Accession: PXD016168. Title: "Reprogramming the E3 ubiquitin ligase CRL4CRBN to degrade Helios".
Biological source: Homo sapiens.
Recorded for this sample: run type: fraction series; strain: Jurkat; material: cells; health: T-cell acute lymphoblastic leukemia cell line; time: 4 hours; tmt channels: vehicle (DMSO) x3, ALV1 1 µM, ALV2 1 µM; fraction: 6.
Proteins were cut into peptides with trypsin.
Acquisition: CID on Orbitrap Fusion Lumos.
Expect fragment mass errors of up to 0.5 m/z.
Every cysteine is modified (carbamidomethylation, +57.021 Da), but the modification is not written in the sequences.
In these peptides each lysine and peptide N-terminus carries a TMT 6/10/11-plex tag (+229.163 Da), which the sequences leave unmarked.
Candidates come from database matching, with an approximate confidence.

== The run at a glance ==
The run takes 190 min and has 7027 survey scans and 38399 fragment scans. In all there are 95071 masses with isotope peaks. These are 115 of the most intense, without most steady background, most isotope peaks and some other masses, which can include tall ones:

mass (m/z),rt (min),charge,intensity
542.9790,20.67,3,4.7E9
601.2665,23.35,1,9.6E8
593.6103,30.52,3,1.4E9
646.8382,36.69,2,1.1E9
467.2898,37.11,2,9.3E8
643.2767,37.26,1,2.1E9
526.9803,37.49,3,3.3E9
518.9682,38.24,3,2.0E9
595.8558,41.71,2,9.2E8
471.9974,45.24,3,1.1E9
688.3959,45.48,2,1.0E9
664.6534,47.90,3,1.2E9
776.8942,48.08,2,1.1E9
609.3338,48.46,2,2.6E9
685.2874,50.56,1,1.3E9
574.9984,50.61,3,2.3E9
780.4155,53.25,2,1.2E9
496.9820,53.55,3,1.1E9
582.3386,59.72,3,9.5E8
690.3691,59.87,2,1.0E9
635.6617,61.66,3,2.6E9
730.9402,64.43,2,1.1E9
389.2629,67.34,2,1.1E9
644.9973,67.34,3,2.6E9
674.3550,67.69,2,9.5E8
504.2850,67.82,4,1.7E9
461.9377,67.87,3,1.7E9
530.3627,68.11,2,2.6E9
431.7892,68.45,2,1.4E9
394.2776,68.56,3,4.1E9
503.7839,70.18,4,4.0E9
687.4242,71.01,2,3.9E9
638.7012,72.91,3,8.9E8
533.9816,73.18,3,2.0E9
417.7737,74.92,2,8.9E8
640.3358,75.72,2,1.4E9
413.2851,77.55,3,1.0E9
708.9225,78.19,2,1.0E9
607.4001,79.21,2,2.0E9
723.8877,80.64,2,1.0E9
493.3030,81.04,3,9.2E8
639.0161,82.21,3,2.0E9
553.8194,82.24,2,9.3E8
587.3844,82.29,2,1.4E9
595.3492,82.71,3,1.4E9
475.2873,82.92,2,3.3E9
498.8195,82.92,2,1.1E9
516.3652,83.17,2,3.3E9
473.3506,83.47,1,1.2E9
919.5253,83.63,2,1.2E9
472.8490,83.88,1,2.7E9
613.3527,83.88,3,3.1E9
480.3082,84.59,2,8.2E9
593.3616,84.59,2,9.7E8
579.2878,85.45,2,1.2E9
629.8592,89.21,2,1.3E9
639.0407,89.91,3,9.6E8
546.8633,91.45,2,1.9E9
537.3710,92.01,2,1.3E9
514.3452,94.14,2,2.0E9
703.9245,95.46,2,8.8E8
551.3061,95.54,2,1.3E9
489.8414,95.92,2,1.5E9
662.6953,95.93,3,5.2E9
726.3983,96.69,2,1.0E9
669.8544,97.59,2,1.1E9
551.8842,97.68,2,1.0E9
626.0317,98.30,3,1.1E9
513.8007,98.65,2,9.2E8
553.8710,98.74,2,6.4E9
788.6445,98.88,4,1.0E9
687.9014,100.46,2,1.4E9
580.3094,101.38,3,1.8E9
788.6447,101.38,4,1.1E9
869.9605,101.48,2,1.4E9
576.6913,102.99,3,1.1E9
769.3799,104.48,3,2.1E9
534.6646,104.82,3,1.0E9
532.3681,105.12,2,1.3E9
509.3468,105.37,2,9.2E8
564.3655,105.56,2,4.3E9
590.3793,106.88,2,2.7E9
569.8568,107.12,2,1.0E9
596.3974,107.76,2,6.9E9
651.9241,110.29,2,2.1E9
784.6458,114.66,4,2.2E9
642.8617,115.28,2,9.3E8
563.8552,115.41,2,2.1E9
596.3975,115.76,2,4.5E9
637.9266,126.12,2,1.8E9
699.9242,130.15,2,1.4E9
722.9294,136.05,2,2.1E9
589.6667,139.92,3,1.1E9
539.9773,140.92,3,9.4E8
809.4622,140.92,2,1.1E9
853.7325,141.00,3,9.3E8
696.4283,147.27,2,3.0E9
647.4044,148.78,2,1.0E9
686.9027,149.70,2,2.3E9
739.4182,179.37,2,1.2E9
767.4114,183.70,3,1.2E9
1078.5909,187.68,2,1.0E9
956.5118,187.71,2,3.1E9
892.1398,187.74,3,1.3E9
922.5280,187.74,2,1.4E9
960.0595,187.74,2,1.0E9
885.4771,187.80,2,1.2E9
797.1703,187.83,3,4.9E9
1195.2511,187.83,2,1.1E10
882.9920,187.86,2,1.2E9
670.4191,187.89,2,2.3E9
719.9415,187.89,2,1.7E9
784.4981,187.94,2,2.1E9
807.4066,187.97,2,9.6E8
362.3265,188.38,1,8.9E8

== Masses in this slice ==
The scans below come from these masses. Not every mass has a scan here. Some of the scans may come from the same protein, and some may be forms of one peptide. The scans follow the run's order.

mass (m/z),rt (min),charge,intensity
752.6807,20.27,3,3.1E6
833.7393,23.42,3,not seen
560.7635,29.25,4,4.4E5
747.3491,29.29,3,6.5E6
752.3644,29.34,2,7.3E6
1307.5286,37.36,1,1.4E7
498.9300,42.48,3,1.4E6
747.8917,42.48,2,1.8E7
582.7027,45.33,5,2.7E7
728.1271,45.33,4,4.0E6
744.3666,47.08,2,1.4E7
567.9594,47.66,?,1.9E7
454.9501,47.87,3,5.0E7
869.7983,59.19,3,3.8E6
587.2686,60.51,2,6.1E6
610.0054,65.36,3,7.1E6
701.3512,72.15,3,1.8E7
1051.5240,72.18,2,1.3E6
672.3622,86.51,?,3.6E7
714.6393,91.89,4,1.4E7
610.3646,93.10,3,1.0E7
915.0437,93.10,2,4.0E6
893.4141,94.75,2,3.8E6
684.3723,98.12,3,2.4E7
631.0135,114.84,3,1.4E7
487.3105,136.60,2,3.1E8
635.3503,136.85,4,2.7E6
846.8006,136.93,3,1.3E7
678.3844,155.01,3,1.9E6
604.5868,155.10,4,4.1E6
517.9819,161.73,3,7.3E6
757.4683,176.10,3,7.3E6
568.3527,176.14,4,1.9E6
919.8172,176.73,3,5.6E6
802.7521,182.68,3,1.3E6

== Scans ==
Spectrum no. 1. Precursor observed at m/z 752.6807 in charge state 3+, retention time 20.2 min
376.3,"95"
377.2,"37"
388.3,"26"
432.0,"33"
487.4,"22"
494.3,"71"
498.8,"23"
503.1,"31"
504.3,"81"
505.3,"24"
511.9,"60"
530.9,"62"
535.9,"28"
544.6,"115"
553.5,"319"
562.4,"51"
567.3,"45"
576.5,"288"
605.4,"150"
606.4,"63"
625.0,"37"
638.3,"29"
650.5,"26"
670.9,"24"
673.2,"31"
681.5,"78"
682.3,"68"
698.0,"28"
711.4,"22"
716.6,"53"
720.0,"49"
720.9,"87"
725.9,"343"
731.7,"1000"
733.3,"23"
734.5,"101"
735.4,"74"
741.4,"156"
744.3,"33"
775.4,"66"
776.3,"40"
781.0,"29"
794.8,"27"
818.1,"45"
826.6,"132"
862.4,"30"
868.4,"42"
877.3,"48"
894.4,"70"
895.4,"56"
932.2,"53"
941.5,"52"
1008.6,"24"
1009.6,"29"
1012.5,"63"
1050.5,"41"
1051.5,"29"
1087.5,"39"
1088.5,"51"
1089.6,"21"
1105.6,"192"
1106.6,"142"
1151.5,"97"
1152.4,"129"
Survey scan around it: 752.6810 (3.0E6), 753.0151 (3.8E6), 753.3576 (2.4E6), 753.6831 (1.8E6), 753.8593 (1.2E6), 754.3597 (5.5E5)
Ions assigned: 376.3 [y1 +K], 504.3 [y2 +Q], 605.4 [y3 +T], 734.5 [y4 +E], 894.4 [y5 +C], 1008.6 [y6 +N], 1105.6 [y7 +P], 553.5 [y7(2+)], 698.0 [y9(2+) +CE], 741.4 [y10(2+) +S], 638.3 [b3 +FM(ox)N], 775.4 [b4 +H], 862.4 [b5 +S], 1151.5 [b7 +CE], 576.5 [b7(2+)], 625.0 [b8(2+) +P], 826.6 [b11(2+) +NCE], 505.3 [y2+i], 606.4 [y3+i], 776.3 [b4+i], 1106.6 [y7+i]
Call: FM(ox)NHSCEPNCETQK - almost certain, 99%

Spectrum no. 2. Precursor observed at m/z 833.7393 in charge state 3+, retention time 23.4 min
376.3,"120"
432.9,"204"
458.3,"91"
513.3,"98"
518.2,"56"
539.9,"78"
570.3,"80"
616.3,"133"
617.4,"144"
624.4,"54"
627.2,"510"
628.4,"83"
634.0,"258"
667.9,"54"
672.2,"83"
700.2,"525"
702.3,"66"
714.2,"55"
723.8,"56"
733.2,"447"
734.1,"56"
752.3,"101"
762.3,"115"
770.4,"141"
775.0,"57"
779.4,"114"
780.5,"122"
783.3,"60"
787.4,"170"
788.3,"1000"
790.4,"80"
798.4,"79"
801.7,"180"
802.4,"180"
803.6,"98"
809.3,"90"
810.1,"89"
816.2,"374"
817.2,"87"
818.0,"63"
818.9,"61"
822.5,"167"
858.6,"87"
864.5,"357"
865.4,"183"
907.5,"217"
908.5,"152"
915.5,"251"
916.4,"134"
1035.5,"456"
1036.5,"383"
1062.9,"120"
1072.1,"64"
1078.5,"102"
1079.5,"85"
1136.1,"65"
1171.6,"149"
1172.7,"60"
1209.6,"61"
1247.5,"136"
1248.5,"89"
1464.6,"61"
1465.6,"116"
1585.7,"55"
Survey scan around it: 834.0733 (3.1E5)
Ions assigned: 376.3 [y1 +K], 513.3 [y2 +H], 570.3 [y3 +G], 787.4 [y5 +CG], 858.6 [y6 +A], 915.5 [y7 +G], 458.3 [y7(2+)], 1078.5 [y8 +Y], 539.9 [y8(2+)], 1464.6 [y12], 733.2 [y12(2+)], 616.3 [b4], 779.4 [b5 +Y], 907.5 [b6 +Q], 1035.5 [b7 +Q], 518.2 [b7(2+)], 1247.5 [b9 +PD], 624.4 [b9(2+)], 667.9 [b10(2+) +S], 1062.9 [b18(2+)], 770.4 [y5-NH3], 723.8 [y12-H2O(2+)], 702.3 [b11-H2O(2+)], 627.2 [y10(2+) or y4], 788.3 [y13-H2O(2+) or y13-NH3(2+)], 908.5 [b6+i], 916.4 [y7+i], 1036.5 [b7+i], 1079.5 [y8+i], 1248.5 [b9+i]
Call: PSTTYQQPDSSYGACGGHK - almost certain, 99%

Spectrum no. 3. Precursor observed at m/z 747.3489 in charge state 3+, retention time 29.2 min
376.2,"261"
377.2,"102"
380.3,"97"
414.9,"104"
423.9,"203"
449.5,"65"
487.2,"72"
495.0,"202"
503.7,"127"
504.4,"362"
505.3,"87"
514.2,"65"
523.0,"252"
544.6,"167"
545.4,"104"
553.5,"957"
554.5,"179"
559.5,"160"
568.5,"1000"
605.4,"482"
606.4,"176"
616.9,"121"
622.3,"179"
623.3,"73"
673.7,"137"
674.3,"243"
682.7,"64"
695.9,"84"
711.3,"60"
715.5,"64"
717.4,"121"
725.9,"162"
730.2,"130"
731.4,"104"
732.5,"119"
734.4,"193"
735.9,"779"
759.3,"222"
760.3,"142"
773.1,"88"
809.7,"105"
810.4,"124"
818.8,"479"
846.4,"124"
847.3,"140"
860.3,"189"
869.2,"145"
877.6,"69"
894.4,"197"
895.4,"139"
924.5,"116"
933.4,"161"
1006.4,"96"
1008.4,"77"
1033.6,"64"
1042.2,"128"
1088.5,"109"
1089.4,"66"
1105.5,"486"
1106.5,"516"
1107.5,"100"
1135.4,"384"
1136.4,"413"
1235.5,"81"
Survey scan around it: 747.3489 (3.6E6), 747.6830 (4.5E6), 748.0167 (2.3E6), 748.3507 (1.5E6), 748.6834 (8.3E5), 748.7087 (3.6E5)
Compared with scan 1, the neutral mass is about 16.00 Da lighter. Recurring here: that scan's y1, y2, y3, y4, y5, y6, y7 and y7(2+). Shifted by that mass, divided by the ion's charge: that scan's b3 to 622.3, b4 to 759.3, b5 to 846.4, b7 to 1135.4, b7(2+) to 568.5.
Ions assigned: 376.2 [y1 +K], 504.4 [y2 +Q], 605.4 [y3 +T], 734.4 [y4 +E], 894.4 [y5 +C], 1008.4 [y6 +N], 1105.5 [y7 +P], 553.5 [y7(2+)], 810.4 [y11(2+)], 622.3 [b3 +FMN], 759.3 [b4 +H], 380.3 [b4(2+)], 846.4 [b5 +S], 423.9 [b5(2+)], 1006.4 [b6 +C], 503.7 [b6(2+)], 1135.4 [b7 +E], 568.5 [b7(2+)], 616.9 [b8(2+) +P], 673.7 [b9(2+) +N], 818.8 [b11(2+) +CE], 869.2 [b12(2+) +T], 487.2 [y2-NH3], 717.4 [y4-NH3], 1088.5 [y7-NH3], 505.3 [y2+i], 606.4 [y3+i], 623.3 [b3+i], 760.3 [b4+i], 895.4 [y5+i], 1089.4 [y7-NH3+i]
Call: FMNHSCEPNCETQK - almost certain, 99%

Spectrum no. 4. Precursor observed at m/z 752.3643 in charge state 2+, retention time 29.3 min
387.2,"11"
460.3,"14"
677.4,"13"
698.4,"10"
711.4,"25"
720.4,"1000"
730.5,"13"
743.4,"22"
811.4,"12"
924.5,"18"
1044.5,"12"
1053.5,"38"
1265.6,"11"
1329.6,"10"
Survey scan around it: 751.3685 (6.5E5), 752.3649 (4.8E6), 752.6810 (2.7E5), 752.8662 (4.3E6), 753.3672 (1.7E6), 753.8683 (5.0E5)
Ions assigned: 1044.5 [y8], 460.3 [b2 +TE], 811.4 [b5 +TSY], 924.5 [b6 +L], 1053.5 [b7 +E], 1329.6 [b9 +M(ox)E], 743.4 [prec-H2O(2+)]
Call: TETSYLEM(ox)ER - highly likely, 90%

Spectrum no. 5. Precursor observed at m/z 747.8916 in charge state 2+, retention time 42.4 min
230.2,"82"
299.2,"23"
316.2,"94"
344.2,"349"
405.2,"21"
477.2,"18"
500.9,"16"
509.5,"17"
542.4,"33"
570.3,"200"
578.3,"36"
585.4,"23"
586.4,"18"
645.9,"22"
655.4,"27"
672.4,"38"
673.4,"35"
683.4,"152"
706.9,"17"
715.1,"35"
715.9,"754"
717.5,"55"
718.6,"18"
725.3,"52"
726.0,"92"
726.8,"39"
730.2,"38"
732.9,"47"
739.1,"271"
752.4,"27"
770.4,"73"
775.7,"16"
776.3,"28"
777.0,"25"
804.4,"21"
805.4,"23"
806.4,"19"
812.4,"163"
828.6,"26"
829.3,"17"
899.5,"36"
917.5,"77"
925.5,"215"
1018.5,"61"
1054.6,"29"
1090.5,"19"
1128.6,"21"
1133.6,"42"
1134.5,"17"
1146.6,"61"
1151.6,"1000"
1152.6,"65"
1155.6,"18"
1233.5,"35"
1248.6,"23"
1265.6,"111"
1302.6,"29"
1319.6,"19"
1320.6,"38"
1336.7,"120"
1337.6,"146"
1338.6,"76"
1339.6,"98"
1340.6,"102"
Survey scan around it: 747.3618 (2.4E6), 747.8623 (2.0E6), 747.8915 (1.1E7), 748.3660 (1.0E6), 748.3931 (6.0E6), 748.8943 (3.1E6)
Ions assigned: 477.2 [y4], 578.3 [y5 +T], 725.3 [y6 +F], 812.4 [y7 +S], 925.5 [y8 +I], 1054.6 [y9 +E], 1151.6 [y10 +P], 344.2 [b1 +N], 570.3 [b3 +PE], 683.4 [b4 +I], 770.4 [b5 +S], 917.5 [b6 +F], 1018.5 [b7 +T], 1146.6 [b8 +Q], 1233.5 [b9 +S], 1320.6 [b10 +S], 1133.6 [y10-H2O], 752.4 [b5-H2O], 899.5 [b6-H2O], 1128.6 [b8-H2O], 1302.6 [b10-H2O], 316.2 [a1], 542.4 [a3], 655.4 [a4], 739.1 [prec-H2O(2+)], 1152.6 [y10+i]
Call: NPEISFTQSSR - almost certain, 99%

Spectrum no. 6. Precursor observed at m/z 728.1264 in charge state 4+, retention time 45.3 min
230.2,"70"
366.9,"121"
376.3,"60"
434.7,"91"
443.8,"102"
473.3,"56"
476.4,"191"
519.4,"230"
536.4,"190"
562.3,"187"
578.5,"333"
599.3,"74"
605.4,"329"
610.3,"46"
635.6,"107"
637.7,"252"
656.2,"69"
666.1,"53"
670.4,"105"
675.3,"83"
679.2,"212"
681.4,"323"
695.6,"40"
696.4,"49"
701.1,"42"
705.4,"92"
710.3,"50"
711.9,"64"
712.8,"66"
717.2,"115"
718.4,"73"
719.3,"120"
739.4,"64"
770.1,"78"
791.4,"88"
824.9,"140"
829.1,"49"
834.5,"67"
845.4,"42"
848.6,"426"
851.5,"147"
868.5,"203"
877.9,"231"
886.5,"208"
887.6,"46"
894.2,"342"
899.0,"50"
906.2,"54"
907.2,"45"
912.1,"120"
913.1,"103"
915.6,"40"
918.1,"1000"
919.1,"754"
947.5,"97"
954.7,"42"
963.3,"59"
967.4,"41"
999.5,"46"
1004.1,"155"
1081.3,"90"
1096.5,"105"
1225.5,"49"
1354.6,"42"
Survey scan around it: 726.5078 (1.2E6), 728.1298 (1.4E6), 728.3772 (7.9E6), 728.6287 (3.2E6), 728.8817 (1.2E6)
Ions assigned: 376.3 [y1 +K], 536.4 [y2 +C], 366.9 [y4(2+) +PV], 886.5 [y6 +PG], 443.8 [y6(2+)], 999.5 [y7 +I], 578.5 [y8(2+) +R], 476.4 [y10(3+) +RD], 562.3 [y12(3+) +EE], 605.4 [y13(3+) +E], 681.4 [y15(3+) +VE], 791.4 [y18(3+) +AEE], 824.9 [y19(3+) +T], 848.6 [y20(3+) +A], 610.3 [b4], 739.4 [b5 +E], 868.5 [b6 +E], 434.7 [b6(2+)], 967.4 [b7 +V], 1096.5 [b8 +E], 1225.5 [b9 +E], 1354.6 [b10 +E], 877.9 [b13(2+) +ERD], 637.7 [b14(3+) +R], 519.4 [y11(3+) or y2-NH3], 887.6 [y6+i]
Call: HATAEEVEEEERDRIPGPVCK - almost certain, 99%

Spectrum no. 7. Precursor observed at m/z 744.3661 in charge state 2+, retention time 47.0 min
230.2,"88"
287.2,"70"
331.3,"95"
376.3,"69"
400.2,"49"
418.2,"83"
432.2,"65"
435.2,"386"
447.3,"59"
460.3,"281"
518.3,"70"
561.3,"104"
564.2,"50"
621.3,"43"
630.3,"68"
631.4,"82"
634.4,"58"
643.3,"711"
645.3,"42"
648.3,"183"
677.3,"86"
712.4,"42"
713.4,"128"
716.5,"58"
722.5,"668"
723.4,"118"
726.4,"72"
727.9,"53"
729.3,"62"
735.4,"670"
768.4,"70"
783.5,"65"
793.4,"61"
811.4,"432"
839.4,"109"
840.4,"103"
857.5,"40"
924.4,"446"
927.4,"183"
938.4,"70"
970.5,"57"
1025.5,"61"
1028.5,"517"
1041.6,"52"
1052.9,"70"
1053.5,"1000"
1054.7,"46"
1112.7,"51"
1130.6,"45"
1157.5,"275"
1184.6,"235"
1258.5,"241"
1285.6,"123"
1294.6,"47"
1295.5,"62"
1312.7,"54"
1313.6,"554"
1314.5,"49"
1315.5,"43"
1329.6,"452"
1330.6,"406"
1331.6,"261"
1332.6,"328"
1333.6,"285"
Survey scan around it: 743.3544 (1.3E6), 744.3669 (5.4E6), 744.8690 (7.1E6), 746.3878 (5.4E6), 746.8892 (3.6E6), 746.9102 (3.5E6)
Against scan 4, this peptide measures about 16.00 Da lighter. Recurring here: that scan's b2, b5, b6 and b7. Shifted by that mass: scan 4's b9 to 1313.6, y8 to 1028.5.
Ions assigned: 435.2 [y3 +MER], 564.2 [y4 +E], 677.3 [y5 +L], 840.4 [y6 +Y], 927.4 [y7 +S], 1028.5 [y8 +T], 1157.5 [y9 +E], 331.3 [b1 +T], 460.3 [b2 +E], 561.3 [b3 +T], 648.3 [b4 +S], 811.4 [b5 +Y], 924.4 [b6 +L], 1053.5 [b7 +E], 1184.6 [b8 +M], 1313.6 [b9 +E], 287.2 [y2-NH3], 418.2 [y3-NH3], 630.3 [b4-H2O], 793.4 [b5-H2O], 1295.5 [b9-H2O], 432.2 [a2], 783.5 [a5], 1025.5 [a7], 1285.6 [a9], 735.4 [prec-H2O(2+)], 1054.7 [b7+i], 1314.5 [b9+i]
Call: TETSYLEMER - almost certain, 99%

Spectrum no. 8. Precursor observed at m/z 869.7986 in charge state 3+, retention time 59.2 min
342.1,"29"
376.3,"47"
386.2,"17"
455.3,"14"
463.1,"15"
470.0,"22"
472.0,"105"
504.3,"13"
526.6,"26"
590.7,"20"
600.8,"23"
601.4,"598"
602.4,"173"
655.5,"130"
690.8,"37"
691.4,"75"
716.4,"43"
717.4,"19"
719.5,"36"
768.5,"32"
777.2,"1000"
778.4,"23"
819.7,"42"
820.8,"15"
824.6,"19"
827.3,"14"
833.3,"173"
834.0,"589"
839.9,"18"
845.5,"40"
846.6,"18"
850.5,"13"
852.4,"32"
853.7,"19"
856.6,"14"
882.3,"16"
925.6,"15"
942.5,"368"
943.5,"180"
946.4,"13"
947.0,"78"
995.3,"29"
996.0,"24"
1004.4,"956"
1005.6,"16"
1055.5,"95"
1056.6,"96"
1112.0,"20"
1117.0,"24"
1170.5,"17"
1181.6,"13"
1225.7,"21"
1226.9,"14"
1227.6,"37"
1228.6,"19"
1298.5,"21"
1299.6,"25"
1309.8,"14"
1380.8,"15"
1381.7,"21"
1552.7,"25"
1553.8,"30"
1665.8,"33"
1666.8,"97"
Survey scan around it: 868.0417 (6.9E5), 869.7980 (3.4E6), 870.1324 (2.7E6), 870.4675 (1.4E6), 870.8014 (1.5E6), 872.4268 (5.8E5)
Ions assigned: 376.3 [y1 +K], 504.3 [y2 +Q], 601.4 [y3 +P], 716.4 [y4 +D], 845.5 [y5 +E], 942.5 [y6 +P], 472.0 [y6(2+)], 1055.5 [y7 +L], 1227.6 [y9 +GD], 1112.0 [y19(2+)], 386.2 [b1 +R], 470.0 [b7(2+)], 526.6 [b8(2+) +L], 1309.8 [b10 +EE], 655.5 [b10(2+)], 1380.8 [b11 +A], 690.8 [b11(2+)], 719.5 [b12(2+) +G], 1552.7 [b13 +D], 777.2 [b13(2+)], 1665.8 [b14 +L], 833.3 [b14(2+)], 1004.4 [b17(2+) +PED], 1117.0 [b19(2+) +PQ], 602.4 [y3+i], 717.4 [y4+i], 846.6 [y5+i], 943.5 [y6+i], 1228.6 [y9+i]
Call: RPGQAQALEEAGDLPEDPQK - almost certain, 99%

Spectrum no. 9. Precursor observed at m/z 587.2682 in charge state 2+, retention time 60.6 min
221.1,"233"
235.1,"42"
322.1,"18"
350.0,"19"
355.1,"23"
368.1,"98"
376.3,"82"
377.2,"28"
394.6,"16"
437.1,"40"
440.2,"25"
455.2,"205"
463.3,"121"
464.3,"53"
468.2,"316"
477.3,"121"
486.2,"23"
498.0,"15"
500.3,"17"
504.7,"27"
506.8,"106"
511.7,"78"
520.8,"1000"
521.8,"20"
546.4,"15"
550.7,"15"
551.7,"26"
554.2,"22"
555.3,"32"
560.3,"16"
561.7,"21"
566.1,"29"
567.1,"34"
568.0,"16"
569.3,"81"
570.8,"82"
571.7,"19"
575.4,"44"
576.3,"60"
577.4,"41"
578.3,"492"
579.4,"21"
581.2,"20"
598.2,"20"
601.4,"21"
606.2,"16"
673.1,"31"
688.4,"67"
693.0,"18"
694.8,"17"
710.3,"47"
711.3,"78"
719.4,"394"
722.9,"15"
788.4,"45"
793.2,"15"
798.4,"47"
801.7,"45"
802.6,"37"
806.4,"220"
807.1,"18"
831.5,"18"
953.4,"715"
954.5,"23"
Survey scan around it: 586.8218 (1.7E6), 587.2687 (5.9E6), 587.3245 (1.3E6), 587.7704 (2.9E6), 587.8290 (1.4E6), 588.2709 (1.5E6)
Ions assigned: none made
Call: not identified

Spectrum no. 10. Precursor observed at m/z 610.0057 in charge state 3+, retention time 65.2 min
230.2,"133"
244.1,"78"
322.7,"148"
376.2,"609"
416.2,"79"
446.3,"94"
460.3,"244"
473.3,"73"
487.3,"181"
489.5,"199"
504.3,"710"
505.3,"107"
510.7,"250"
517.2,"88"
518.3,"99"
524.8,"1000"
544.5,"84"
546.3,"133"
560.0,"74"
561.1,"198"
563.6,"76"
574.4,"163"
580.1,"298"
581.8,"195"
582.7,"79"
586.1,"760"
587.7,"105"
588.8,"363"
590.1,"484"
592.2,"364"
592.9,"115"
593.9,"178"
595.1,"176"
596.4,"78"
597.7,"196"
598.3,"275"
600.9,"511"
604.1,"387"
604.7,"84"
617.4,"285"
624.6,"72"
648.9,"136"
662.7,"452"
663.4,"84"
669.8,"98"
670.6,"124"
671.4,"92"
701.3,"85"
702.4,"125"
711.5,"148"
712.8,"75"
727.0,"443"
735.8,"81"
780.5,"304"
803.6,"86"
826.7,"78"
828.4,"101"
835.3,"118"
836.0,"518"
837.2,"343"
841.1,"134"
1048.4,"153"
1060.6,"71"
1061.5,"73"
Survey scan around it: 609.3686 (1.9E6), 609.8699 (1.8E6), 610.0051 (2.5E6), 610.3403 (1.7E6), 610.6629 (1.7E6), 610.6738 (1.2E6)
Ions assigned: 376.2 [y1 +K], 504.3 [y2 +Q], 617.4 [y3 +L], 780.5 [y4 +Y], 592.9 [y7(2+) +FQE], 322.7 [b3(2+) +REE], 460.3 [b5(2+) +FQ], 1048.4 [b6 +E], 524.8 [b6(2+)], 662.7 [b8(2+) +YL], 727.0 [b9(2+) +Q], 712.8 [y9-H2O(2+)], 487.3 [a2 or y2-NH3], 604.1 [prec-H2O(3+)], 505.3 [y2+i]
Call: REEFQEYLQK - almost certain, 99%

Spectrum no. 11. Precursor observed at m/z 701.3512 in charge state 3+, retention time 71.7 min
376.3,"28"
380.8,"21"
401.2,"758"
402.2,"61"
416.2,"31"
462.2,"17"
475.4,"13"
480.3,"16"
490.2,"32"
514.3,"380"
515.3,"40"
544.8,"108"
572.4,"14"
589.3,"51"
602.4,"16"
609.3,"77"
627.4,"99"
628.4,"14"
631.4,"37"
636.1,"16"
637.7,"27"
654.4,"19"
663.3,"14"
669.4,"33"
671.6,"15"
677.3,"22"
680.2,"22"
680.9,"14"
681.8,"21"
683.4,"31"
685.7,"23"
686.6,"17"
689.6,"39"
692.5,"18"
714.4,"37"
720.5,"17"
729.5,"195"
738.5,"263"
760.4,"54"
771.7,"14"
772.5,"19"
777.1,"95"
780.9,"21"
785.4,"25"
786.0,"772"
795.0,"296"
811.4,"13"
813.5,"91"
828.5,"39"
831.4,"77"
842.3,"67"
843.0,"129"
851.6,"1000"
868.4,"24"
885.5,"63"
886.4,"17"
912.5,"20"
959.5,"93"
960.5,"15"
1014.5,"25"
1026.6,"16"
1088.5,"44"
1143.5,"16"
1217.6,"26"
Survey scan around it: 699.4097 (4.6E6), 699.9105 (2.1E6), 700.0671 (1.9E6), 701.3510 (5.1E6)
Ions assigned: 401.2 [y3 +PER], 514.3 [y4 +L], 627.4 [y5 +I], 714.4 [y6 +S], 828.5 [y7 +N], 885.5 [y8 +G], 1014.5 [y9 +E], 631.4 [b3 +CLQ], 760.4 [b4 +E], 831.4 [b5 +A], 959.5 [b6 +Q], 1088.5 [b7 +E], 544.8 [b7(2+)], 1217.6 [b8 +E], 637.7 [b9(2+) +G], 738.5 [b11(2+) +NS], 795.0 [b12(2+) +I], 851.6 [b13(2+) +L], 868.4 [y8-NH3], 813.5 [b5-H2O], 729.5 [b11-H2O(2+)], 786.0 [b12-H2O(2+)], 402.2 [y3+i], 515.3 [y4+i], 628.4 [y5+i], 886.4 [y8+i], 960.5 [b6+i]
Call: CLQEAQEEGNSILPER - almost certain, 99%

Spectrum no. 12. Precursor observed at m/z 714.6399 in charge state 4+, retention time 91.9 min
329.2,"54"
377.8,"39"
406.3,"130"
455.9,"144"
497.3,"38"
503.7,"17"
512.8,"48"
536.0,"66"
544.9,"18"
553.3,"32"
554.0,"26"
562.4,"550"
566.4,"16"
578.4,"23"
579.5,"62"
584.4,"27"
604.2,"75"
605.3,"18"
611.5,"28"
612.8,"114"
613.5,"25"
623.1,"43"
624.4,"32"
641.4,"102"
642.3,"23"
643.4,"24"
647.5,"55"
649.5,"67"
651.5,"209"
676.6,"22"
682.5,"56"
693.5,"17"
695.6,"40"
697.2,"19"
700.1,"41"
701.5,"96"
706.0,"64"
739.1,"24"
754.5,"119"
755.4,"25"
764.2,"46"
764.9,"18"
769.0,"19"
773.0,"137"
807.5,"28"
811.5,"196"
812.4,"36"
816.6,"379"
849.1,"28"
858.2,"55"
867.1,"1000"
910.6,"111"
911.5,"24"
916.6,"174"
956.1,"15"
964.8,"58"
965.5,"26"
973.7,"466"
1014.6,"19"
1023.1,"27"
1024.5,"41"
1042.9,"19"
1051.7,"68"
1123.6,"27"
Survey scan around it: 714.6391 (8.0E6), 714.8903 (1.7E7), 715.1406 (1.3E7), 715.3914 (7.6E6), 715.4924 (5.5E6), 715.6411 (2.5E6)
Ions assigned: 553.3 [y5], 624.4 [y6 +A], 651.5 [y13(2+)], 773.0 [y15(2+) +QD], 816.6 [y16(2+) +S], 867.1 [y17(2+) +T], 916.6 [y18(2+) +V], 1023.1 [y20(2+) +VN], 1051.7 [y21(2+) +G], 701.5 [y21(3+)], 329.2 [b1 +V], 497.3 [b3 +PA], 584.4 [b4 +S], 641.4 [b5 +G], 754.5 [b6 +L], 811.5 [b7 +G], 406.3 [b7(2+)], 910.6 [b8 +V], 455.9 [b8(2+)], 1024.5 [b9 +N], 1123.6 [b10 +V], 562.4 [b10(2+)], 612.8 [b11(2+) +T], 973.7 [y19(2+) or y9], 755.4 [b6+i], 812.4 [b7+i], 911.5 [b8+i]
Call: VPASGLGVNVTSQDGSSPLHVAALHGR - almost certain, 99%

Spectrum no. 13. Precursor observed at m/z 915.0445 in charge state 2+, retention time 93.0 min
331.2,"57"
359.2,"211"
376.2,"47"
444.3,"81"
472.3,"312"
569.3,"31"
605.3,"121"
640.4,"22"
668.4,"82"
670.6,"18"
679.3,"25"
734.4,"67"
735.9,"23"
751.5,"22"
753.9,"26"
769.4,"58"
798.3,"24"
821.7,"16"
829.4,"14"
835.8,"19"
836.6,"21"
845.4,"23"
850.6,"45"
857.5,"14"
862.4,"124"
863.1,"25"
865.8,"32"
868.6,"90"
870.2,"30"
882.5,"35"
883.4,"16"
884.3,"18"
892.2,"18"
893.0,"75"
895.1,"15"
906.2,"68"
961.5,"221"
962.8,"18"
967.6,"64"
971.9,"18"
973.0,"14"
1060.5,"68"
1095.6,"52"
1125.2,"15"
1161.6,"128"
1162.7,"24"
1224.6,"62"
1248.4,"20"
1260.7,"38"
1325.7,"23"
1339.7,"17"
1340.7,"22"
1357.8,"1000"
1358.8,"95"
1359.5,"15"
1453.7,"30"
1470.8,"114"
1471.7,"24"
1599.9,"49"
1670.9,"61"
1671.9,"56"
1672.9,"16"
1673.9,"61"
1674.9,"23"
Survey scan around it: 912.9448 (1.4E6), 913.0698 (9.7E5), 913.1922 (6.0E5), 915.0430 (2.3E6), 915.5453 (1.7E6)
Ions assigned: 376.2 [y1 +K], 605.3 [y3 +TQ], 734.4 [y4 +E], 862.4 [y5 +Q], 961.5 [y6 +V], 1060.5 [y7 +V], 1161.6 [y8 +T], 1260.7 [y9 +V], 1357.8 [y10 +P], 679.3 [y10(2+)], 1470.8 [y11 +I], 735.9 [y11(2+)], 359.2 [b1 +E], 472.3 [b2 +I], 569.3 [b3 +P], 668.4 [b4 +V], 769.4 [b5 +T], 868.6 [b6 +V], 967.6 [b7 +V], 1095.6 [b8 +Q], 1224.6 [b9 +E], 1325.7 [b10 +T], 845.4 [y5-NH3], 1339.7 [y10-H2O], 1340.7 [y10-NH3], 751.5 [b5-H2O], 850.6 [b6-H2O], 331.2 [a1], 444.3 [a2], 640.4 [a4], 1162.7 [y8+i], 1358.8 [y10+i], 1471.7 [y11+i]
Call: EIPVTVVQETQK - almost certain, 99%

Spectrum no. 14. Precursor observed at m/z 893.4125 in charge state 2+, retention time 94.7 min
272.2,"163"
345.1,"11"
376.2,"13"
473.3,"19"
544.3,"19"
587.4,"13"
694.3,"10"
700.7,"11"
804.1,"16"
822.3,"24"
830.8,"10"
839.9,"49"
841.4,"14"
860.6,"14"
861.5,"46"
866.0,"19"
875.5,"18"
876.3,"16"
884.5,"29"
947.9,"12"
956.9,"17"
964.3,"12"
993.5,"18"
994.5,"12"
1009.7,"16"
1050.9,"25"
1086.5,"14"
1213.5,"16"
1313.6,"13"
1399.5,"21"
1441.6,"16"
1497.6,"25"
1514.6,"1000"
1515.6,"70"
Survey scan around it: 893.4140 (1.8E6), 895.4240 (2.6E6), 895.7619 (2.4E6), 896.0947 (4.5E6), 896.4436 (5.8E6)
Ions assigned: 272.2 [y2 +PR], 694.3 [b3 +DYW], 822.3 [b4 +Q], 993.5 [b6 +GN], 1213.5 [b8 +GY], 1399.5 [b9 +W], 1514.6 [b10 +D], 861.5 [b5-H2O], 1497.6 [b10-NH3], 884.5 [prec-H2O(2+)], 994.5 [b6+i], 1515.6 [b10+i]
Call: DYWQGNGYWDPR - almost certain, 99%

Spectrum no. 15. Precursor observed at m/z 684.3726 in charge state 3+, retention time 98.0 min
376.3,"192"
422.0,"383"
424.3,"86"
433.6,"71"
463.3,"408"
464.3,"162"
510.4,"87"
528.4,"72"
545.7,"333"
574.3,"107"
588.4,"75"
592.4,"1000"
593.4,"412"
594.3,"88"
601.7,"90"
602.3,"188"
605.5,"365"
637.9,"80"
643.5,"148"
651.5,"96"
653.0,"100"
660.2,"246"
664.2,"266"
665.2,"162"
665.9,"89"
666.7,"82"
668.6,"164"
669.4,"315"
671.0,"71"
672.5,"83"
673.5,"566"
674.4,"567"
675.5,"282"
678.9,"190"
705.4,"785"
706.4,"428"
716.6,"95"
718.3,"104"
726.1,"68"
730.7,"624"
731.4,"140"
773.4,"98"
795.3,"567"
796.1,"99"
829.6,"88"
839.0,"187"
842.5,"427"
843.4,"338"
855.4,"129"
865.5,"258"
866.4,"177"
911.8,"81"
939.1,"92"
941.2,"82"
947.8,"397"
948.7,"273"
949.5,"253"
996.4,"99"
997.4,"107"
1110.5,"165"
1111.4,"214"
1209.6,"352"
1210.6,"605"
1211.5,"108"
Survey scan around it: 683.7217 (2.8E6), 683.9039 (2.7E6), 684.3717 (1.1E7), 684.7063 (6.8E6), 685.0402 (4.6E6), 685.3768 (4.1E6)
Ions assigned: 376.3 [y1 +K], 463.3 [y2 +S], 592.4 [y3 +E], 705.4 [y4 +L], 842.5 [y5 +H], 422.0 [y5(2+)], 528.4 [y7(2+) +NV], 855.4 [y13(2+)], 718.3 [b5], 865.5 [b6 +F], 996.4 [b7 +M], 1110.5 [b8 +N], 1209.6 [b9 +V], 605.5 [b9(2+)], 730.7 [b11(2+) +HL], 795.3 [b12(2+) +E], 574.3 [y3-H2O], 829.6 [b13-H2O(2+)], 464.3 [y2+i], 593.4 [y3+i], 706.4 [y4+i], 866.4 [b6+i]
Call: ISSNSFMNVHLESK - almost certain, 99%

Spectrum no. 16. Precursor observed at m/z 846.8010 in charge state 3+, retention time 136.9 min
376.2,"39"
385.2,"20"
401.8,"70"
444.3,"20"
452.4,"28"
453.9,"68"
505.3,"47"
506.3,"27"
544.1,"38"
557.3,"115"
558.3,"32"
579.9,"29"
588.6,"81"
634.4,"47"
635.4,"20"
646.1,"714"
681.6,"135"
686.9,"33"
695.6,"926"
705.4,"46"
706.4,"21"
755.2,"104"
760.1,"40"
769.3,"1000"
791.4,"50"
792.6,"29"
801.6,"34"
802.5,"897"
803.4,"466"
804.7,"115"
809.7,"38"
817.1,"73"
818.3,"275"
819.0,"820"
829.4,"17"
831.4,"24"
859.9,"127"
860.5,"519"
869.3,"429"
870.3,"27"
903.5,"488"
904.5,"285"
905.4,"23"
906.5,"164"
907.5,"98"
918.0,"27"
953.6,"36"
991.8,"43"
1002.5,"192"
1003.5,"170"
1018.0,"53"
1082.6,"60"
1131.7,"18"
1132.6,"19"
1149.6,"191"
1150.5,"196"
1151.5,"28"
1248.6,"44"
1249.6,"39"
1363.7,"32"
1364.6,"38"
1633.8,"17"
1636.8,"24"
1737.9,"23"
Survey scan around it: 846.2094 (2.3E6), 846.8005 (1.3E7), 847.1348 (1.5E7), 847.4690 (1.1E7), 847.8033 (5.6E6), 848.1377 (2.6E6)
Ions assigned: 376.2 [y1 +K], 505.3 [y2 +E], 634.4 [y3 +E], 705.4 [y4 +A], 802.5 [y5 +P], 401.8 [y5(2+)], 903.5 [y6 +T], 452.4 [y6(2+)], 1002.5 [y7 +V], 1149.6 [y8 +F], 1248.6 [y9 +V], 1363.7 [y10 +D], 817.1 [y13(2+) +PTA], 444.3 [b2 +TL], 557.3 [b3 +L], 791.4 [b5 +PH], 906.5 [b6 +D], 453.9 [b6(2+)], 588.6 [b9(2+) +PTA], 646.1 [b10(2+) +D], 695.6 [b11(2+) +V], 769.3 [b12(2+) +F], 818.3 [b13(2+) +V], 869.3 [b14(2+) +T], 918.0 [b15(2+) +P], 1018.0 [b17(2+) +AE], 859.9 [b14-H2O(2+)], 558.3 [b3+i], 635.4 [y3+i], 706.4 [y4+i], 792.6 [b5+i], 803.4 [y5+i], 904.5 [y6+i], 907.5 [b6+i], 1249.6 [y9+i]
Call: TLLPHDPTADVFVTPAEEK - almost certain, 99%

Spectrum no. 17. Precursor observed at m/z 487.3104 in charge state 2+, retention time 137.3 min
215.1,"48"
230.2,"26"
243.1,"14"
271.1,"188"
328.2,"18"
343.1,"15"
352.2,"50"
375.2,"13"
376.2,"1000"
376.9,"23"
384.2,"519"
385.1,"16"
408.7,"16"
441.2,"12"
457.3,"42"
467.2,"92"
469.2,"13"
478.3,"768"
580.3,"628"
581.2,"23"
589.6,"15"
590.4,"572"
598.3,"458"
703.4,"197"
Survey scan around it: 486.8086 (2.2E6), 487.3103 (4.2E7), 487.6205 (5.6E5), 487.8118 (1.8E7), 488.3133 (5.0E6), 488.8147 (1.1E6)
Ions assigned: none made
Call: unknown

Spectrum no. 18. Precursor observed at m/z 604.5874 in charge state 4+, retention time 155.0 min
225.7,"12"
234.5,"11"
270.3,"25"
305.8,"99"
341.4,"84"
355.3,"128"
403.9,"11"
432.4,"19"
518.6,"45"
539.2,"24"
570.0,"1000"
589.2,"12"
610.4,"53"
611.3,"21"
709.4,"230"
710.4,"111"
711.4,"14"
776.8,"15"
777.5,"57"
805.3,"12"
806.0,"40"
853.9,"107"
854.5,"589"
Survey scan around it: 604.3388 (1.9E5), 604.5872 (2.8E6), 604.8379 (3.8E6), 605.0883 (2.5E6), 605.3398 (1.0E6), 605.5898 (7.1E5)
Ions assigned: 518.6 [y15(3+)], 570.0 [y17(3+) +PG], 539.2 [b3 +HTA], 270.3 [b3(2+)], 610.4 [b4 +A], 305.8 [b4(2+)], 355.3 [b5(2+) or y7(2+)], 709.4 [y7 or b5], 853.9 [y17(2+) or b15(2+)], 611.3 [b4+i]
Call: HTAAVPGPGGIWSVFHAGVIGR - highly likely, 90%

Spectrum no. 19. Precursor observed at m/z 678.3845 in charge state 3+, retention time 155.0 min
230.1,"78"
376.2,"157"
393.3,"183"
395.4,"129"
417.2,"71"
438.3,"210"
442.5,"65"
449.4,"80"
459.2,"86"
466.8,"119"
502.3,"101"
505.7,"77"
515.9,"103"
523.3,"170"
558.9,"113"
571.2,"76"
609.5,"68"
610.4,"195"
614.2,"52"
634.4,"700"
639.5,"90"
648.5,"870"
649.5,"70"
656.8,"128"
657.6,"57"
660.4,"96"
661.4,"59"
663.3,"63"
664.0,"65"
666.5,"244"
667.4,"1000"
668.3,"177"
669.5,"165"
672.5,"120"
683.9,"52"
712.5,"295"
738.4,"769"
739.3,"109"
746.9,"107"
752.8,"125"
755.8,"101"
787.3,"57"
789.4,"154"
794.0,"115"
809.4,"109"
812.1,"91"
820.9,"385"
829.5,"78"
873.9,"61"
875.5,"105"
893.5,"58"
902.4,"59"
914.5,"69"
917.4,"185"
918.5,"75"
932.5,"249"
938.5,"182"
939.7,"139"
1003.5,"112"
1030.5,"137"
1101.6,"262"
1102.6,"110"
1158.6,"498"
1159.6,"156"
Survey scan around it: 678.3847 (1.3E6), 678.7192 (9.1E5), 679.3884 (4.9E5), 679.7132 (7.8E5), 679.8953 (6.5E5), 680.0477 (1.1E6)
Ions assigned: 376.2 [y1 +K], 523.3 [y2 +F], 610.4 [y3 +S], 667.4 [y4 +G], 738.4 [y5 +A], 875.5 [y6 +H], 438.3 [y6(2+)], 932.5 [y7 +G], 466.8 [y7(2+)], 1003.5 [y8 +A], 502.3 [y8(2+)], 558.9 [y9(2+) +L], 820.9 [y13(2+)], 393.3 [b1 +Y], 789.4 [b4 +PWI], 917.4 [b5 +Q], 1030.5 [b6 +L], 1101.6 [b7 +A], 1158.6 [b8 +G], 648.5 [b9(2+) +H], 683.9 [b10(2+) +A], 712.5 [b11(2+) +G], 755.8 [b12(2+) +S], 829.5 [b13(2+) +F], 914.5 [y7-H2O], 812.1 [y13-H2O(2+)], 639.5 [b9-H2O(2+)], 746.9 [b12-H2O(2+)], 672.5 [prec-H2O(3+)], 668.3 [y4+i], 739.3 [y5+i], 918.5 [b5+i], 1102.6 [b7+i], 1159.6 [b8+i]
Call: YPWIQLAGHAGSFK - almost certain, 99%

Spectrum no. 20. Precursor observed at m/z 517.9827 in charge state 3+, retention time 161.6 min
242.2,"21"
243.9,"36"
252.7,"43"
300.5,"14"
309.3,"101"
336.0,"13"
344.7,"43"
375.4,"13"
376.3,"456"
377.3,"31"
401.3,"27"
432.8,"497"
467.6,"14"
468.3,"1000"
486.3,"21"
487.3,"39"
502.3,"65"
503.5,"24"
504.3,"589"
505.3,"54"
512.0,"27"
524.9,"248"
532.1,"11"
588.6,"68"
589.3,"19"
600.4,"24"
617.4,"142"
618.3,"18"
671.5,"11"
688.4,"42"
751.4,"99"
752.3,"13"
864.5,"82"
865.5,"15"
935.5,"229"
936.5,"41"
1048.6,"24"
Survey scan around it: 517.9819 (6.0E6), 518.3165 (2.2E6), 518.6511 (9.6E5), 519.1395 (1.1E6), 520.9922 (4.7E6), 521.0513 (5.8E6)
Ions assigned: 376.3 [y1 +K], 504.3 [y2 +Q], 252.7 [y2(2+)], 617.4 [y3 +L], 309.3 [y3(2+)], 688.4 [y4 +A], 344.7 [y4(2+)], 401.3 [y5(2+) +L], 751.4 [b4], 864.5 [b5 +L], 432.8 [b5(2+)], 935.5 [b6 +A], 468.3 [b6(2+)], 1048.6 [b7 +L], 524.9 [b7(2+)], 486.3 [y2-H2O], 487.3 [y2-NH3], 600.4 [y3-NH3], 512.0 [prec-H2O(3+)], 377.3 [y1+i], 505.3 [y2+i], 618.3 [y3+i], 752.3 [b4+i], 865.5 [b5+i], 936.5 [b6+i]
Call: NPFYLALQK - almost certain, 99%

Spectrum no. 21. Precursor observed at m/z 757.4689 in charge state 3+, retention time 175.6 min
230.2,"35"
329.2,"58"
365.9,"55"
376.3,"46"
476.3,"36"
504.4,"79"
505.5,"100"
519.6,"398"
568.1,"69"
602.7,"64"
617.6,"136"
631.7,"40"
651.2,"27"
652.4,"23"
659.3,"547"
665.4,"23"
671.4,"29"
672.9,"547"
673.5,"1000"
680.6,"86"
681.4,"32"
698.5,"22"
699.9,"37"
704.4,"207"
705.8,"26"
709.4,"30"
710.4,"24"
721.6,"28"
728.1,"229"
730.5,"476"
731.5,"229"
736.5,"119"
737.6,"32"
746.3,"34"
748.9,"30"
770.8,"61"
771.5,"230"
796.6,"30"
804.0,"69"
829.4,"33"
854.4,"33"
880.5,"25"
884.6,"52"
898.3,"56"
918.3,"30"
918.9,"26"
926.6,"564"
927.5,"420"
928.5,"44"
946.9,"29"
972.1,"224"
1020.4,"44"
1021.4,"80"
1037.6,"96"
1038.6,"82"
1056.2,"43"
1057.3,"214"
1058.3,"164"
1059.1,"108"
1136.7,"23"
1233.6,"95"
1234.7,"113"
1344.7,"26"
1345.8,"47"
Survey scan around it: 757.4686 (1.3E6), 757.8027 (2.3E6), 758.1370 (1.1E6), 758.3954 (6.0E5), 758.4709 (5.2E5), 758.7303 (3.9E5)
Ions assigned: 376.3 [y1 +K], 504.4 [y2 +Q], 730.5 [y4 +PE], 365.9 [y4(2+)], 829.4 [y5 +V], 926.6 [y6 +P], 1136.7 [y8 +PI], 1233.6 [y9 +P], 617.6 [y9(2+)], 972.1 [y13(2+)], 329.2 [b1 +V], 476.3 [b2 +F], 680.6 [b4 +GF], 1037.6 [b5 +K], 519.6 [b5(2+)], 1344.7 [b8 +PPI], 672.9 [b8(2+)], 721.6 [b9(2+) +P], 505.5 [a3], 681.4 [b4+i], 731.5 [y4+i], 927.5 [y6+i]
Call: VFGFKPPIPVPEQK - almost certain, 99%

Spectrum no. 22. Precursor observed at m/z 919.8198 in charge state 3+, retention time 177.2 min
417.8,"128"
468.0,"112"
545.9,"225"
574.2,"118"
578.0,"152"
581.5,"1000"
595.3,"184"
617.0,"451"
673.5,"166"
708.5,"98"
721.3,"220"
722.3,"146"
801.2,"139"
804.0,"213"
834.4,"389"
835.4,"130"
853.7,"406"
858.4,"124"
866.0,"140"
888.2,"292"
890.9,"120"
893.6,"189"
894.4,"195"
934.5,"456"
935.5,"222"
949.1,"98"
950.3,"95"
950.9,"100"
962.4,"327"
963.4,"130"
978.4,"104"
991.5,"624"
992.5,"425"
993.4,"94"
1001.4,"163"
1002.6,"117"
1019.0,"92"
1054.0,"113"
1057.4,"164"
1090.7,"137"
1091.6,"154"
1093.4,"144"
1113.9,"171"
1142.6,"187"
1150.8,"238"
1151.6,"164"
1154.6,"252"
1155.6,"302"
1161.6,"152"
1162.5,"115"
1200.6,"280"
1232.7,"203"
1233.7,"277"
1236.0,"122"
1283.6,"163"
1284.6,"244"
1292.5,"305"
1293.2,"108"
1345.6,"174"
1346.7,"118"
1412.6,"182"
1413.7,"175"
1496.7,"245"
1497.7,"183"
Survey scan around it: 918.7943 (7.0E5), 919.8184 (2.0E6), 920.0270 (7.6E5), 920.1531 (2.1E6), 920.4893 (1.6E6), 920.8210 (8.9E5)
Ions assigned: 595.3 [y5], 708.5 [y6 +L], 934.5 [y8 +PE], 991.5 [y9 +G], 1154.6 [y10 +Y], 578.0 [y10(2+)], 1283.6 [y11 +E], 1412.6 [y12 +E], 1019.0 [y18(2+)], 574.2 [b3 +NTE], 721.3 [b4 +F], 1090.7 [b7 +LQQ], 1161.6 [b8 +A], 581.5 [b8(2+)], 1232.7 [b9 +A], 617.0 [b9(2+)], 1345.6 [b10 +L], 1150.8 [b18(2+)], 1200.6 [b19(2+) +V], 1292.5 [b21(2+) +AL], 834.4 [b5 or y15(2+)], 962.4 [y17(2+) or b6], 935.5 [y8+i], 992.5 [y9+i], 1162.5 [b8+i], 1346.7 [b10+i], 1413.7 [y12+i]
Call: NTEFLQQAALEEYGPELHVALR - almost certain, 99%

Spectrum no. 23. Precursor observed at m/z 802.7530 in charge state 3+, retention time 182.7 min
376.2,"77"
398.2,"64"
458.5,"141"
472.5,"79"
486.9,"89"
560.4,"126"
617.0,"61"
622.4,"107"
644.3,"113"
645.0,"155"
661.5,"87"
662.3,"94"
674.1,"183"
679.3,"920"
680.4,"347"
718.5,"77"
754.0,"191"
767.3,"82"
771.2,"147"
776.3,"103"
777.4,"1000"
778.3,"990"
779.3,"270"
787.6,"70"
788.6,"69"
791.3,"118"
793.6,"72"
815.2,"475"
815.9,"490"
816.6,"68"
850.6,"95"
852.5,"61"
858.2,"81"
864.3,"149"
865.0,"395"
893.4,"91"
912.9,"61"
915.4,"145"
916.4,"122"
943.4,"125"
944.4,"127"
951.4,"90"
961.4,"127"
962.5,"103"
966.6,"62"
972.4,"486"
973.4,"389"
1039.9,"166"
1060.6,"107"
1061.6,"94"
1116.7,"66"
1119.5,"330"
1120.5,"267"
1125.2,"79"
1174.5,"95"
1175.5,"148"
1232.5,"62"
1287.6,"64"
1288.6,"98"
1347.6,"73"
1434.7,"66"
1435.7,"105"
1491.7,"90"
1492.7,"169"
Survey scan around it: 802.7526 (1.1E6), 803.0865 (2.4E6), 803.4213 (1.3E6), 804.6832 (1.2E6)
Ions assigned: 622.4 [y6], 679.3 [y7 +G], 778.3 [y8 +V], 915.4 [y9 +H], 458.5 [y9(2+)], 972.4 [y10 +G], 486.9 [y10(2+)], 1119.5 [y11 +F], 560.4 [y11(2+)], 1232.5 [y12 +L], 617.0 [y12(2+)], 674.1 [y13(2+) +N], 767.3 [y15(2+) +SV], 815.9 [y16(2+) +P], 1039.9 [y19(2+) +FWD], 662.3 [b3 +VFW], 777.4 [b4 +D], 961.4 [b6 +PS], 1060.6 [b7 +V], 1174.5 [b8 +N], 1287.6 [b9 +L], 1434.7 [b10 +F], 1491.7 [b11 +G], 893.4 [b14(2+) +HVG], 1116.7 [b19(2+)], 943.4 [b6-H2O], 680.4 [y7+i], 779.3 [y8+i], 1120.5 [y11+i]
Call: VFWDPSVNLFGHVGSTTASR - almost certain, 99%

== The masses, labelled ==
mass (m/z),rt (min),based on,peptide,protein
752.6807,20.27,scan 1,FM(ox)NHSCEPNCETQK,SETD2
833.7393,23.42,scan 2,PSTTYQQPDSSYGACGGHK,SETD2
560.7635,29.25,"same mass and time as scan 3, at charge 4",FMNHSCEPNCETQK,SETD2
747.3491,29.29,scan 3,FMNHSCEPNCETQK,SETD2
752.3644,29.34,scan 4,TETSYLEM(ox)ER,SETD2
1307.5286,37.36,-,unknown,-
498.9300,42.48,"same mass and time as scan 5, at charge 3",NPEISFTQSSR,SETD2
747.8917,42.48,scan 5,NPEISFTQSSR,SETD2
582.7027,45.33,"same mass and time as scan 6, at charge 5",HATAEEVEEEERDRIPGPVCK,BRIX1
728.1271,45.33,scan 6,HATAEEVEEEERDRIPGPVCK,BRIX1
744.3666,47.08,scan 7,TETSYLEMER,SETD2
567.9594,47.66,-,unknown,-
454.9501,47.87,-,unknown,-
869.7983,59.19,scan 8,RPGQAQALEEAGDLPEDPQK,SLC38A10
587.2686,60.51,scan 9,unknown,-
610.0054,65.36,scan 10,REEFQEYLQK,SNX14
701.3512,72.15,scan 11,CLQEAQEEGNSILPER,SETD2
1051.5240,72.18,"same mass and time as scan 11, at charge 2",CLQEAQEEGNSILPER,SETD2
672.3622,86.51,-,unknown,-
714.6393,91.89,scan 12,VPASGLGVNVTSQDGSSPLHVAALHGR,ANKRD27
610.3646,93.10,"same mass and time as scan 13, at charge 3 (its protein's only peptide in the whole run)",EIPVTVVQETQK,SENP1 (rests on one peptide)
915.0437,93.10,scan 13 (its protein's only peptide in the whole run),EIPVTVVQETQK,SENP1 (rests on one peptide)
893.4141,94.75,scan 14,DYWQGNGYWDPR,SETD2
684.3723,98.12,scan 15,ISSNSFMNVHLESK,SETD2
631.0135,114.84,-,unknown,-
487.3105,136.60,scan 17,unknown,-
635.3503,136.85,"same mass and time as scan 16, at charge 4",TLLPHDPTADVFVTPAEEK,BRIX1
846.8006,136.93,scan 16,TLLPHDPTADVFVTPAEEK,BRIX1
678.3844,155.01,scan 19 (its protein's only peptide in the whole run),YPWIQLAGHAGSFK,ITPKB (rests on one peptide)
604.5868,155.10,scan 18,HTAAVPGPGGIWSVFHAGVIGR,INTS5
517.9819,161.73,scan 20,NPFYLALQK,ANKRD27
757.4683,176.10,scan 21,VFGFKPPIPVPEQK,PGM2L1
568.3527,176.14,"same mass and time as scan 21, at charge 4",VFGFKPPIPVPEQK,PGM2L1
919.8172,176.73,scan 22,NTEFLQQAALEEYGPELHVALR,SNX14
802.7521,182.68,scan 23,VFWDPSVNLFGHVGSTTASR,KDM1A

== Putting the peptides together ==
- Scans 1, 2, 3, 4, 5, 7, 11, 14 and 15: 7 peptides of Histone-lysine N-methyltransferase SETD2 (SETD2, Q9BYW2). These scans cover residues 497-506, 819-832, 958-973, 1140-1150, 1267-1285, 1298-1309 and 1626-1639 of its 2564 residues.
- Scans 6 and 16: 2 peptides of Ribosome biogenesis protein BRX1 homolog (BRIX1, Q8TDN6). These scans cover residues 33-53 and 296-314 of its 353 residues.
- Scans 10 and 22: 2 peptides of Sorting nexin-14 (SNX14, Q9Y5W7). These scans cover residues 214-235 and 657-666 of its 946 residues.
- Scans 12 and 20: 2 peptides of Ankyrin repeat domain-containing protein 27 (ANKRD27, Q96NW4). These scans cover residues 11-19 and 730-756 of its 1050 residues.